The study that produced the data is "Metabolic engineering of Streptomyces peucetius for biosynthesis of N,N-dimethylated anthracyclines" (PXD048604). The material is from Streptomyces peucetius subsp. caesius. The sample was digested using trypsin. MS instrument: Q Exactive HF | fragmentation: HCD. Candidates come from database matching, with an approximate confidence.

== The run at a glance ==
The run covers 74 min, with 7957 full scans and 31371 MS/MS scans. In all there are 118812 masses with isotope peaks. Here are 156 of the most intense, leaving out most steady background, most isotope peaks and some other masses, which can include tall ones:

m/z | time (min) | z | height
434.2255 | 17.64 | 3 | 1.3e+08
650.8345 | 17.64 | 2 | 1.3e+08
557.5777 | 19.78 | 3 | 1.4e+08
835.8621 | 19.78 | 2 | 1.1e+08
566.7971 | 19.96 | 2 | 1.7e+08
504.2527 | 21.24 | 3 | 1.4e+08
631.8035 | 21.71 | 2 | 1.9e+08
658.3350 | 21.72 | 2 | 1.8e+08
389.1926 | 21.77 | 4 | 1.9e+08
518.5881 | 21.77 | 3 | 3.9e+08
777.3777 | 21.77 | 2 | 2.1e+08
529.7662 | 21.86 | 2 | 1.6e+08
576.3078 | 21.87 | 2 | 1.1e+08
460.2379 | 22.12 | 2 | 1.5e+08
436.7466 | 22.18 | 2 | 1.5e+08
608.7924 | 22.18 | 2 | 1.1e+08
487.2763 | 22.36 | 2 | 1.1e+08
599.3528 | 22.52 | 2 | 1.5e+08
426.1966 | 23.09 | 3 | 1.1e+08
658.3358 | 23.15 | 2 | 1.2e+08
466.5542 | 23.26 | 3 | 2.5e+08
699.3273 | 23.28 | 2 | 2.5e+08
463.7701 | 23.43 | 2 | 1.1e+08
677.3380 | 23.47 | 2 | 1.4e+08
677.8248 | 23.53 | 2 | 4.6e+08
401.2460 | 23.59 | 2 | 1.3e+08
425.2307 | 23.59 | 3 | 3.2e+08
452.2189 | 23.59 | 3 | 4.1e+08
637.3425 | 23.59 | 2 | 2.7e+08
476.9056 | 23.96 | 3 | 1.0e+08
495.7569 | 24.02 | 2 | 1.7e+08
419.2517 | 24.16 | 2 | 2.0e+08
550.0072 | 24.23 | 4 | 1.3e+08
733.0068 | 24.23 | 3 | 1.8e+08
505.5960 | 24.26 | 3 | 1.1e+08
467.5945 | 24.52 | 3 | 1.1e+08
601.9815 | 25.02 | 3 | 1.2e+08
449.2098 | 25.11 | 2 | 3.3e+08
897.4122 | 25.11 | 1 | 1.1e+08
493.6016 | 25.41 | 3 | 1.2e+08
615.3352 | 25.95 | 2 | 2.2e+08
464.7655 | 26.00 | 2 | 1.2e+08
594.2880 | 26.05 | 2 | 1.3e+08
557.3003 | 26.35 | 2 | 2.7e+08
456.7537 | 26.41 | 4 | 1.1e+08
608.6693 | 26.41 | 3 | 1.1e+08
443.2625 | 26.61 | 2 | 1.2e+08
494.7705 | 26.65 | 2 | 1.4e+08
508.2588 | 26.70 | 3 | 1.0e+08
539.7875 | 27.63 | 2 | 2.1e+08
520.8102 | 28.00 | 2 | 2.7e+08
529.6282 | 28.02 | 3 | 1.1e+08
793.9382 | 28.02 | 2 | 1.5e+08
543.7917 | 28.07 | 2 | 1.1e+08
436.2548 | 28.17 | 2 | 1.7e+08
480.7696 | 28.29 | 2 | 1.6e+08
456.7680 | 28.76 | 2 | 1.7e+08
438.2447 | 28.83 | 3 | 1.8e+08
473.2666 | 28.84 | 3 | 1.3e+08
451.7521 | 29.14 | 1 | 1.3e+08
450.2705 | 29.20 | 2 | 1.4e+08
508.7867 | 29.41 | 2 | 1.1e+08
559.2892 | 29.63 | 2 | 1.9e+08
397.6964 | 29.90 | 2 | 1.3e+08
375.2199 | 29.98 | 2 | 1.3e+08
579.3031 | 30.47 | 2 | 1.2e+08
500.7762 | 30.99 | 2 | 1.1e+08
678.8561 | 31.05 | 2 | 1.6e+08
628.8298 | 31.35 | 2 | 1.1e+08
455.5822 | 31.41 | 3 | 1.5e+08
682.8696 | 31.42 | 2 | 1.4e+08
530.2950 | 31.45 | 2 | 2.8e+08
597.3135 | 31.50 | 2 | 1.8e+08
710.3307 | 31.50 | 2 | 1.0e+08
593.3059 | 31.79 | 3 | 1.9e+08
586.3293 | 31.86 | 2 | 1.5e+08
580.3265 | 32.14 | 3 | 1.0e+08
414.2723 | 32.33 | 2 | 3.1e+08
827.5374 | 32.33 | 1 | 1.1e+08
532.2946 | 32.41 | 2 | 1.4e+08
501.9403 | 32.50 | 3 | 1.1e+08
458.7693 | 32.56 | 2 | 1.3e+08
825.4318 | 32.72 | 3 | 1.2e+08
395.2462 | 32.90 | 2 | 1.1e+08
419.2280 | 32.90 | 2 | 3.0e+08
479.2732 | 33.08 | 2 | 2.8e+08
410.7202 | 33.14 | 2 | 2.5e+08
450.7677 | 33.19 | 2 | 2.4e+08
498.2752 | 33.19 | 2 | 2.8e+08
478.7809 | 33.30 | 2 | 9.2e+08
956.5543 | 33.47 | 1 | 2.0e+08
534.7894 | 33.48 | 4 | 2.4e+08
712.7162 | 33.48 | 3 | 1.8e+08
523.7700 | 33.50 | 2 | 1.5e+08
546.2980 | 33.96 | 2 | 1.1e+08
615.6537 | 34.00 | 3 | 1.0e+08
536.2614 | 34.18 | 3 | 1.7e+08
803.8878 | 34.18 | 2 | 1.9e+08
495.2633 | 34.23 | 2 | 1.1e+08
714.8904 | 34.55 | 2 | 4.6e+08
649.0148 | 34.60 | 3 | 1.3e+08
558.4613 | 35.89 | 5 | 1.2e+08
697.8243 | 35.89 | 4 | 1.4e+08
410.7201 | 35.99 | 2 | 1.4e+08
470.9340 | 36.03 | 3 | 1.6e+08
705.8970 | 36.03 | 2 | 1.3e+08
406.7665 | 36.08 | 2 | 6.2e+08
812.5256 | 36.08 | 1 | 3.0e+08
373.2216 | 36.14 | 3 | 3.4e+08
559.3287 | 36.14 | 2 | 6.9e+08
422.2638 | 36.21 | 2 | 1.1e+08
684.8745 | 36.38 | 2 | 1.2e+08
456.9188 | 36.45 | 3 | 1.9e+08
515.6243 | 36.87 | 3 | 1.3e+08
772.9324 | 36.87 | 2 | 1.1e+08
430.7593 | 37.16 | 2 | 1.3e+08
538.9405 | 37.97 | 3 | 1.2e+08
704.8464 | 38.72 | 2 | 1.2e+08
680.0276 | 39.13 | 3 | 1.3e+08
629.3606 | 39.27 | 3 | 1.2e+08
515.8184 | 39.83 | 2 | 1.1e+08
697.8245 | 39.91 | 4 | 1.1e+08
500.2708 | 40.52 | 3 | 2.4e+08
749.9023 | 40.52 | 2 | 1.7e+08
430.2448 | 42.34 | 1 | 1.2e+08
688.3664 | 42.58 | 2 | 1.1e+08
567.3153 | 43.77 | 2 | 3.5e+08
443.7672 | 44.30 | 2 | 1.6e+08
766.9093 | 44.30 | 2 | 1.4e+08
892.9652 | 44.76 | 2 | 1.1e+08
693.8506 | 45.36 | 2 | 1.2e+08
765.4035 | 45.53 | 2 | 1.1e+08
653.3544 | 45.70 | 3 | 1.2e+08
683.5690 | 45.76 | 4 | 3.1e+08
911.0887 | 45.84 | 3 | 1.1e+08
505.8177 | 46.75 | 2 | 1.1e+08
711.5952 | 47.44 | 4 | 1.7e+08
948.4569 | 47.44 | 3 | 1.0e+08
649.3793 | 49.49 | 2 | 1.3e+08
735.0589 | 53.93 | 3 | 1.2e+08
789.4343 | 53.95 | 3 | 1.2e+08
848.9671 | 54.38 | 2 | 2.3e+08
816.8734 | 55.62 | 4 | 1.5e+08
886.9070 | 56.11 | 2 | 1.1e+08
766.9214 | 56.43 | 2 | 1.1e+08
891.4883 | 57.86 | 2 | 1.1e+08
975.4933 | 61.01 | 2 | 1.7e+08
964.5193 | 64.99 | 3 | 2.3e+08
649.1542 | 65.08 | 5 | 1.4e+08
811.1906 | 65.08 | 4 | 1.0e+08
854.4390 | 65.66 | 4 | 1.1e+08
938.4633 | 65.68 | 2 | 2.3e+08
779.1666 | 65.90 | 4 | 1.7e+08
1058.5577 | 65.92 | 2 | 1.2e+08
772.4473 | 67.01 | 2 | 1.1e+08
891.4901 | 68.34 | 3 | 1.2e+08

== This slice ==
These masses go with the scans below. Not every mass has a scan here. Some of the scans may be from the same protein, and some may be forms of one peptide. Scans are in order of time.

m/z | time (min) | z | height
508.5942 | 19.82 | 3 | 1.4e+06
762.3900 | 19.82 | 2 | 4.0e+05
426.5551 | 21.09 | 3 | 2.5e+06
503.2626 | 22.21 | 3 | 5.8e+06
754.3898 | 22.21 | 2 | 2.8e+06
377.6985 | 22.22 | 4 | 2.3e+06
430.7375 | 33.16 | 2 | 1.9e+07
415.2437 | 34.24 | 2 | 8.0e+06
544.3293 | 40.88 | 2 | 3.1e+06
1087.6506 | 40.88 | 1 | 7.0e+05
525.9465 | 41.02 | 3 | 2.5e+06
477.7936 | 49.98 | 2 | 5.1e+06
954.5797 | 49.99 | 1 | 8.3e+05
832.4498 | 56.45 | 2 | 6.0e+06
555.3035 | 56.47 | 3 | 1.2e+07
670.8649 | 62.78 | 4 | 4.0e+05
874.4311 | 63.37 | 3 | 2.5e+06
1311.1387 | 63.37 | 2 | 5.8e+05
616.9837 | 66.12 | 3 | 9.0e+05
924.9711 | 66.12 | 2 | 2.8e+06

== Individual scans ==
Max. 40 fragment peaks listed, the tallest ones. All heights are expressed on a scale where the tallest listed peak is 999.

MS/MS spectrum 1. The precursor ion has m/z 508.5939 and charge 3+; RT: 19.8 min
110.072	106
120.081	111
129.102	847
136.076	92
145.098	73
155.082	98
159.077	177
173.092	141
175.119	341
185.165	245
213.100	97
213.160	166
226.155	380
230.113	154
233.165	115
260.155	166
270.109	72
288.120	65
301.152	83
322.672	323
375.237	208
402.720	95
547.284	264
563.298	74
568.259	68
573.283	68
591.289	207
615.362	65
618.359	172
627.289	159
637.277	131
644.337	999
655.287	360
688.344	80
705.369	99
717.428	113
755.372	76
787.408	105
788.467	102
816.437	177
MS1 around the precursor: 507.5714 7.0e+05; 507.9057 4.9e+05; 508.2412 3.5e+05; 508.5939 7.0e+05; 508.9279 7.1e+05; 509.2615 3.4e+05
Assignment: M(+15.99)RTYSPKPGDVTR
Assignment confidence: almost certain
Protein: Large ribosomal subunit protein uL13 (rplM, A0ABY6IAY3)
Assignments:
y1 175.119
y3 375.237
y5 547.284
y6 644.337
y6++ 322.672
b4 568.259
b5 655.287
b5-CH4SO 591.289
b5-H2O 637.277
b6-CH4SO 688.344
b7-CH4SO 816.437
a5 627.289
int(PGD) 270.109
Y immonium 136.076

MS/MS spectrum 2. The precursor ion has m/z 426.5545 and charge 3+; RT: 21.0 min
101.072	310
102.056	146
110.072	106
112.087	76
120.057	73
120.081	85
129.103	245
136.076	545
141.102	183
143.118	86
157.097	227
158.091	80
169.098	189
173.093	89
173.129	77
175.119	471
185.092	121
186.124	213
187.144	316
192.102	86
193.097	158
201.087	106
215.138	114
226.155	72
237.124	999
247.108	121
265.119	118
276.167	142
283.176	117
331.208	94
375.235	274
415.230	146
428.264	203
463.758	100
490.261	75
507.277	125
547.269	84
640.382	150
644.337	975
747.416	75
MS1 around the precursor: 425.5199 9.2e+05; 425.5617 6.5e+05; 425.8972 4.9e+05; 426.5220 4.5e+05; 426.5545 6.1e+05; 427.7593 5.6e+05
Compared with scan 1, this peptide measures about 246.12 Da lighter. Shared peaks include scan 1's y1, y3 and y6.
Assignment: TYSPK(+57.02)PGDVTR
Assignment confidence: highly likely
Protein: Large ribosomal subunit protein uL13 (rplM, A0ABY6IAY3)
Assignments:
y1 175.119
y2 276.167
y3 375.235
y4 490.261
y6 644.337
y7++ 415.230
y8++ 463.758
y9++ 507.277
b2 265.119
y1-NH3 158.091
b2-H2O 247.108
a2 237.124
int(SP-CO) 157.097
int(SP) 185.092
int(PK(+57.02)) 283.176
R-NH3 immonium 112.087
Y immonium 136.076

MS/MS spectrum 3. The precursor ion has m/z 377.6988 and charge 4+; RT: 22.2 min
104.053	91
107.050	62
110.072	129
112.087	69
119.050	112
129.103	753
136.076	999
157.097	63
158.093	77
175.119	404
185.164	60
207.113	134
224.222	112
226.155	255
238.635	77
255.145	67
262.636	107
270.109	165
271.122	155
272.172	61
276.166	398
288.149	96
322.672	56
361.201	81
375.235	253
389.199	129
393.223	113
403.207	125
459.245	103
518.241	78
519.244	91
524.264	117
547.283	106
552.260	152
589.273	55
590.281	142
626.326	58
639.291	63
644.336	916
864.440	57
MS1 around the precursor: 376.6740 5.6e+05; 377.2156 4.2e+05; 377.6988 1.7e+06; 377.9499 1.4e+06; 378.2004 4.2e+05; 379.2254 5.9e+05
Compared with scan 1, this peptide measures about 15.99 Da lighter. Shared peaks include scan 1's y1, y3, y5, y6 and y6++. Moved by the same mass: that scan's b4 to 552.260, b5 to 639.291.
Assignment: MRTYSPKPGDVTR
Assignment confidence: almost certain
Protein: Large ribosomal subunit protein uL13 (rplM, A0ABY6IAY3)
Assignments:
y1 175.119
y2 276.166
y3 375.235
y5 547.283
y6 644.336
y6++ 322.672
b2 288.149
b3 389.199
b4 552.260
b5 639.291
b7 864.440
y1-NH3 158.093
y6-H2O 626.326
b2-NH3 271.122
a3 361.201
a4 524.264
int(PK) 226.155
int(PGD) 270.109
M immonium 104.053
R-NH3 immonium 112.087
Y immonium 136.076

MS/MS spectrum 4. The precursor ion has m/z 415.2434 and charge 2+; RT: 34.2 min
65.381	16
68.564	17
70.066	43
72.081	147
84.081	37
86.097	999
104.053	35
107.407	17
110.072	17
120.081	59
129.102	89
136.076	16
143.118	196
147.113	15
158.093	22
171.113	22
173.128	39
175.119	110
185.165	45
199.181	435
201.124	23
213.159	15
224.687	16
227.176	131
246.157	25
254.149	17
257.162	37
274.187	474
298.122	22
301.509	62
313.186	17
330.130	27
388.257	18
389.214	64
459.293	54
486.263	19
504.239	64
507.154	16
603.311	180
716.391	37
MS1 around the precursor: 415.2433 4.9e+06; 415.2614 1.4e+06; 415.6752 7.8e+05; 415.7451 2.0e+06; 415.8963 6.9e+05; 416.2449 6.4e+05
Assignment: LLVDDVR
Assignment confidence: about even
Alternative assignments: ILVDDVR (about even)
These differ only by I and L, which have the same mass.
Protein: ABC transporter substrate-binding protein (OGH68_05380, A0ABY6I5C6)
Assignments, assuming the first:
y1 175.119
y2 274.187
y3 389.214
y4 504.239
y5 603.311
y6 716.391
b2 227.176
y1-NH3 158.093
y2-NH3 257.162
a2 199.181
int(LV-CO) 185.165
int(LV) 213.159
int(VDD) 330.130
V immonium 72.081
L/I immonium 86.097

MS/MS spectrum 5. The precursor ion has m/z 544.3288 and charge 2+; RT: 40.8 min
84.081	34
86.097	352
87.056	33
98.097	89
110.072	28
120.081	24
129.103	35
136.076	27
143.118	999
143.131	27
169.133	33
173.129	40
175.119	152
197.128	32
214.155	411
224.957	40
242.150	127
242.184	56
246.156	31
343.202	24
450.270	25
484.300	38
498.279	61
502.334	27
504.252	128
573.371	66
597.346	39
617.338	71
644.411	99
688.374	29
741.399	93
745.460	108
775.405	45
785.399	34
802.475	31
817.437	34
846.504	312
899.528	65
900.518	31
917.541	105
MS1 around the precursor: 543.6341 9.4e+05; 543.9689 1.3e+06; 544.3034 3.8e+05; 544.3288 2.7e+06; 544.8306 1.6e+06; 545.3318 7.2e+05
Assignment: (+57.02)-LATTAATLLR
Assignment confidence: highly likely
Protein: Large ribosomal subunit protein uL13 (rplM, A0ABY6IAY3)
Assignments:
y1 175.119
y4 502.334
y5 573.371
y6 644.411
y7 745.460
y8 846.504
y9 917.541
b2 242.150
b3 343.202
y9-H2O 899.528
y9-NH3 900.518
y9-H2O++ 450.270
a1 143.118
a2 214.155
L/I immonium 86.097

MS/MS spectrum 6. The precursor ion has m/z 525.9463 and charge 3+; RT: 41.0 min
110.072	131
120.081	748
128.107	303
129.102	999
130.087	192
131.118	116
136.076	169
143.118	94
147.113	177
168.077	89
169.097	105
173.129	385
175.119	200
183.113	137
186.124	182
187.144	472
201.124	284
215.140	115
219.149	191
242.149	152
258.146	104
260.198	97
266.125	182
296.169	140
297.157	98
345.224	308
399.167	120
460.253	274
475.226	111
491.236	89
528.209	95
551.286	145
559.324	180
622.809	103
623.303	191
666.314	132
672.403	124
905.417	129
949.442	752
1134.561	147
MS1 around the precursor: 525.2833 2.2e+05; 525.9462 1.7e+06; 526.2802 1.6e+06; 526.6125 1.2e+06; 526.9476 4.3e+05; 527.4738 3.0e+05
Assignment: VTIQGKPWDEFQK
Assignment confidence: almost certain
Protein: ABC transporter substrate-binding protein (OGH68_05380, A0ABY6I5C6)
Assignments:
y1 147.113
y4 551.286
y5 666.314
y7 949.442
y7++ 475.226
y9 1134.561
b2 201.124
y1-H2O 129.102
y1-NH3 130.087
y2-NH3 258.146
y10-H2O++ 622.809
y10-NH3++ 623.303
b2-H2O 183.113
a2 173.129
int(GK) 186.124
int(TI-CO) 187.144
int(TI) 215.140
int(IQ) 242.149
int(PWD) 399.167
int(PWDE) 528.209
F immonium 120.081

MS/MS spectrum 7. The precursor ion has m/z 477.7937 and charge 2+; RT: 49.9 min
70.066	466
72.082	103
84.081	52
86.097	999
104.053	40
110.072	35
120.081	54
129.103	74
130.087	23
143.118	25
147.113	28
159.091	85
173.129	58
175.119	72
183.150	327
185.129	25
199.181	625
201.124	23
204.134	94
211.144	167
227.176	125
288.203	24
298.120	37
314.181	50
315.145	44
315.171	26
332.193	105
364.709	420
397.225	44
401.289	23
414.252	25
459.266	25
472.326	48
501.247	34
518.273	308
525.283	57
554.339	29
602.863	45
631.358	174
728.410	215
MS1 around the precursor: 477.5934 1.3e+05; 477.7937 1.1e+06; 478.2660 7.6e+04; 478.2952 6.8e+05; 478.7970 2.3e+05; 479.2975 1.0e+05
Assignment: LLPLWQGK
Assignment confidence: almost certain
Protein: ABC transporter substrate-binding protein (OGH68_05380, A0ABY6I5C6)
Assignments:
y1 147.113
y2 204.134
y3 332.193
y4 518.273
y5 631.358
y6 728.410
y6++ 364.709
b2 227.176
y1-H2O 129.103
y1-NH3 130.087
y3-H2O 314.181
y4-NH3 501.247
a2 199.181
int(LP-CO) 183.150
int(LP) 211.144
int(WQ) 315.145
int(PLW) 397.225
int(PLWQ) 525.283
P immonium 70.066
K-NH3 immonium 84.081
L/I immonium 86.097
W immonium 159.091

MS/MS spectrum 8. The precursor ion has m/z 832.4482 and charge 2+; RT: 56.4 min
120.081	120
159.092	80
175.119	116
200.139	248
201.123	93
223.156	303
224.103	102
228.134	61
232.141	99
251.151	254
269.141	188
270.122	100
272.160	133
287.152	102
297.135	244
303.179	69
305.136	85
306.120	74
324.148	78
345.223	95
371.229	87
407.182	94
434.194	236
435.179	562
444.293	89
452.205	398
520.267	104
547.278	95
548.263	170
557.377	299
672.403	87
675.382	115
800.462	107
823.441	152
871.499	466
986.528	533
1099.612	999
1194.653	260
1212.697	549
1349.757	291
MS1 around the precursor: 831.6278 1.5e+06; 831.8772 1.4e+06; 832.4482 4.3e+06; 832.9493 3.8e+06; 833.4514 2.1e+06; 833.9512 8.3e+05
Assignment: QWHIIDAQDIVLGR
Assignment confidence: almost certain
Protein: Large ribosomal subunit protein uL13 (rplM, A0ABY6IAY3)
Assignments:
y1 175.119
y2 232.141
y3 345.223
y4 444.293
y5 557.377
y6 672.403
y7 800.462
y8 871.499
y9 986.528
y10 1099.612
y11 1212.697
y12 1349.757
y12++ 675.382
b3 452.205
b2-H2O 297.135
b3-H2O 434.194
b3-NH3 435.179
b4-H2O 547.278
b4-NH3 548.263
a2 287.152
p-H2O++ 823.441
int(HI-CO) 223.156
int(HI) 251.151
int(WH) 324.148
W immonium 159.092

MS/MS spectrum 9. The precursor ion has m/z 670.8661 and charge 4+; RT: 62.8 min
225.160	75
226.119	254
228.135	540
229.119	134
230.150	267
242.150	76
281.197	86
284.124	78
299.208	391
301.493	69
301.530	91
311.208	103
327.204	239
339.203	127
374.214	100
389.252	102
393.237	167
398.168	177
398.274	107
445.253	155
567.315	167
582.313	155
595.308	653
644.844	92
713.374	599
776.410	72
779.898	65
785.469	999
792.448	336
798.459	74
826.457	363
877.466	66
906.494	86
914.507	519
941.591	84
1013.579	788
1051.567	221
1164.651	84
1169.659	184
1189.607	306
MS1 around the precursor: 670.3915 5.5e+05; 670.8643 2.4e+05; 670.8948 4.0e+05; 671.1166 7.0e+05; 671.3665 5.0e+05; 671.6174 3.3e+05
Assignment: QRLWEIPAGLLDVPGENPLHAAQR
Assignment confidence: highly likely
Protein: NUDIX hydrolase (OGH68_07670, A0ABY6I303)
Assignments:
y3 374.214
y4 445.253
y5 582.313
y7 792.448
y8 906.494
y11 1189.607
y11++ 595.308
y12++ 644.844
b5 713.374
b6 826.457
b9 1051.567
b10 1164.651
a6 798.459
int(PAG) 226.119
int(AGL) 242.150
int(PGE) 284.124
int(IPAG) 339.203
int(PGEN) 398.168
int(PAGLLD) 567.315

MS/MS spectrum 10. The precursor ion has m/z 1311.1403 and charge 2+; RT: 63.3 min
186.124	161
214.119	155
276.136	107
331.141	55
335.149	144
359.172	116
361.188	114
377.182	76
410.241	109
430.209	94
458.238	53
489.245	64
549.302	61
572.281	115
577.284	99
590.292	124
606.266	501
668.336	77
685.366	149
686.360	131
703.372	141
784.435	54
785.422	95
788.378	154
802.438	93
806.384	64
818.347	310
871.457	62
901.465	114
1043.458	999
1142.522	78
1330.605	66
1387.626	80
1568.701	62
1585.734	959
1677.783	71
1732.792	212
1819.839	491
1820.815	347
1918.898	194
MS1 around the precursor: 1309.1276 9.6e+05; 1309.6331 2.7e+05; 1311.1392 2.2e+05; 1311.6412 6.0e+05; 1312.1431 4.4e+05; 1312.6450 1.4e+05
Assignment: NVFQTLVSFPTGSTVPQPDAAEC(+57.02)R
Assignment confidence: almost certain
Protein: ABC transporter substrate-binding protein (OGH68_05380, A0ABY6I5C6)
Assignments:
y2 335.149
y5 606.266
y7 818.347
y9 1043.458
y10 1142.522
y12 1330.605
y13 1387.626
y15 1585.734
y16 1732.792
y17 1819.839
y18 1918.898
b2 214.119
b3 361.188
b4 489.245
b5 590.292
b6 703.372
b7 802.438
y15-NH3 1568.701
b5-H2O 572.281
b6-H2O 685.366
b6-NH3 686.360
b7-H2O 784.435
b7-NH3 785.422
b8-H2O 871.457
a2 186.124
int(FQ) 276.136
int(FQT-H2O) 359.172
int(FQT) 377.182

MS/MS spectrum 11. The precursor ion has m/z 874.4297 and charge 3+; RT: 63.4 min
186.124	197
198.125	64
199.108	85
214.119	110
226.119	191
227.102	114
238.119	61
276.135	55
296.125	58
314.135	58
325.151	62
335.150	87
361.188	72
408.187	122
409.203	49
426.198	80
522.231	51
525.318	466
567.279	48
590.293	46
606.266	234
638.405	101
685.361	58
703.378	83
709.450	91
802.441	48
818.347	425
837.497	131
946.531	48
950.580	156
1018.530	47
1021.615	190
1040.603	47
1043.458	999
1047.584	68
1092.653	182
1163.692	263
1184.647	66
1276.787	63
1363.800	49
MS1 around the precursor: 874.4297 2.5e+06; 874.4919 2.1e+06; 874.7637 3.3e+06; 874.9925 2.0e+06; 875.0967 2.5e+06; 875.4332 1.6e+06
Same neutral mass as scan 10, at another charge and at about the same time. Shared peaks include that scan's b3, b5, b6, b7, y2, y5, y7 and y9.
Assignment: NVFQTLVSFPTGSTVPQPDAAEC(+57.02)R
Assignment confidence: highly likely
Protein: ABC transporter substrate-binding protein (OGH68_05380, A0ABY6I5C6)
Assignments:
y2 335.150
y5 606.266
y7 818.347
y9 1043.458
y9++ 522.231
b2 214.119
b3 361.188
b5 590.293
b6 703.378
b7 802.441
b6-H2O 685.361
b9-H2O 1018.530
a2 186.124
int(PQ-CO) 198.125
int(PT) 199.108
int(PQ) 226.119
int(FQ) 276.135
Likely co-fragmented peptide: RLVLQTITDKGIVHTLFTEIAPR/3 at m/z 874.51, with y8 946.531, b9 1040.603, y9 1047.584, y10 1184.647

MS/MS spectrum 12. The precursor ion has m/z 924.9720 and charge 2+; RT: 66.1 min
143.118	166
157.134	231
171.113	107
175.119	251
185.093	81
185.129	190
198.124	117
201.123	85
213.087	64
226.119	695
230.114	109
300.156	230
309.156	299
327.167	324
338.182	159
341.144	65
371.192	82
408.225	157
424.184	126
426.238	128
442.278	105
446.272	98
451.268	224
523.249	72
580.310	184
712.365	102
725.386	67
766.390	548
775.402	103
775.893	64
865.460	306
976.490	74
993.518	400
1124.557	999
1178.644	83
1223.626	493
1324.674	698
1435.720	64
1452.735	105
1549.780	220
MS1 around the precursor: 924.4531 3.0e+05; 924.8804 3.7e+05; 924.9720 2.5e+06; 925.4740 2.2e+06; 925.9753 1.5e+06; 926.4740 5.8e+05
Assignment: ALDPQTVMQVWELYR
Assignment confidence: almost certain
Protein: ABC transporter substrate-binding protein (OGH68_05380, A0ABY6I5C6)
Assignments:
y1 175.119
y2 338.182
y3 451.268
y4 580.310
y5 766.390
y6 865.460
y7 993.518
y8 1124.557
y9 1223.626
y10 1324.674
y11 1452.735
y12 1549.780
y12++ 775.402
b2 185.129
b3 300.156
b7 725.386
y7-NH3 976.490
a2 157.134
int(DP-CO) 185.093
int(PQ-CO) 198.124
int(TV) 201.123
int(DP) 213.087
int(PQ) 226.119
int(QT) 230.114
int(PQT-H2O) 309.156
int(PQT) 327.167
int(DPQ) 341.144
int(PQTV) 426.238

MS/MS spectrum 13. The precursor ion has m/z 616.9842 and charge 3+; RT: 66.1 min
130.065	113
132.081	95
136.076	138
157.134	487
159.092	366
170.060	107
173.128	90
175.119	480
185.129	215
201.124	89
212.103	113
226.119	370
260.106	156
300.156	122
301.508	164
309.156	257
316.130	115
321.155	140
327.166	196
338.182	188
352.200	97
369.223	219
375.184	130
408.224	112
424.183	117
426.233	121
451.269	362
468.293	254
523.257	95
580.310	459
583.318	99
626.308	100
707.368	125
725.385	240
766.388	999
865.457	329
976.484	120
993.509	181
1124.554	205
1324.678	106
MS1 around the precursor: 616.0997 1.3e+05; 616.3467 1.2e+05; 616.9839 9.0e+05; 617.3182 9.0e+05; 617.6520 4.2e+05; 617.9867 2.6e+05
The same neutral mass as scan 12, at another charge and at about the same time. Shared peaks include scan 12's y2, y3, y4, y5, y6, y7, y8 and y10.
Assignment: ALDPQTVMQVWELYR
Assignment confidence: almost certain
Protein: ABC transporter substrate-binding protein (OGH68_05380, A0ABY6I5C6)
Assignments:
y1 175.119
y2 338.182
y3 451.269
y4 580.310
y5 766.388
y6 865.457
y7 993.509
y8 1124.554
y10 1324.678
b2 185.129
b3 300.156
b6 626.308
b7 725.385
y2-NH3 321.155
y5-NH3++ 375.184
y7-NH3 976.484
b7-H2O 707.368
a2 157.134
int(TV-CO) 173.128
int(TV) 201.124
int(PQ) 226.119
int(MQ) 260.106
int(PQT-H2O) 309.156
int(WE) 316.130
int(PQT) 327.166
int(PQTV) 426.233
Y immonium 136.076
W immonium 159.092

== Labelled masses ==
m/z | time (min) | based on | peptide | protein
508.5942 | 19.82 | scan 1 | M(+15.99)RTYSPKPGDVTR | rplM
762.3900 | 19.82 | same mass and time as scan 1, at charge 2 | M(+15.99)RTYSPKPGDVTR | rplM
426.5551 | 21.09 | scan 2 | TYSPK(+57.02)PGDVTR | rplM
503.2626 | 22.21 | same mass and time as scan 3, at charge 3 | MRTYSPKPGDVTR | rplM
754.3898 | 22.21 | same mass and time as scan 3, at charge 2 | MRTYSPKPGDVTR | rplM
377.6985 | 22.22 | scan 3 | MRTYSPKPGDVTR | rplM
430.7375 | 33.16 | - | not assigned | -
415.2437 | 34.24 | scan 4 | LLVDDVR (I or L uncertain) | ABC transporter substrate-binding protein (A0ABY6I5C6)
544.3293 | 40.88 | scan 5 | (+57.02)-LATTAATLLR | rplM
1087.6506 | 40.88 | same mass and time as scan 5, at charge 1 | (+57.02)-LATTAATLLR | rplM
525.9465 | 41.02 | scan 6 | VTIQGKPWDEFQK | ABC transporter substrate-binding protein (A0ABY6I5C6)
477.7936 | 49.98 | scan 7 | LLPLWQGK | ABC transporter substrate-binding protein (A0ABY6I5C6)
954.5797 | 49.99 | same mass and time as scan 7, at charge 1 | LLPLWQGK | ABC transporter substrate-binding protein (A0ABY6I5C6)
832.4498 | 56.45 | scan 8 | QWHIIDAQDIVLGR | rplM
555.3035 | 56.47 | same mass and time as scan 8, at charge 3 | QWHIIDAQDIVLGR | rplM
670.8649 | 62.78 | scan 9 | QRLWEIPAGLLDVPGENPLHAAQR | NUDIX hydrolase (A0ABY6I303)
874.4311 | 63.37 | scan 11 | NVFQTLVSFPTGSTVPQPDAAEC(+57.02)R | ABC transporter substrate-binding protein (A0ABY6I5C6)
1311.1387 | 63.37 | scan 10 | NVFQTLVSFPTGSTVPQPDAAEC(+57.02)R | ABC transporter substrate-binding protein (A0ABY6I5C6)
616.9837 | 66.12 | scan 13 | ALDPQTVMQVWELYR | ABC transporter substrate-binding protein (A0ABY6I5C6)
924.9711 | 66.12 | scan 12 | ALDPQTVMQVWELYR | ABC transporter substrate-binding protein (A0ABY6I5C6)

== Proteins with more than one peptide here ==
- Scans 1, 2, 3, 5 and 8: 4 peptides of Large ribosomal subunit protein uL13 (rplM, A0ABY6IAY3). These scans cover residues 1-37 of its 147 residues.
- Scans 4, 6, 7, 10, 11, 12 and 13: 5 peptides of ABC transporter substrate-binding protein (OGH68_05380, A0ABY6I5C6). These scans cover residues 62-85, 395-407, 477-491 and 506-520 of its 524 residues.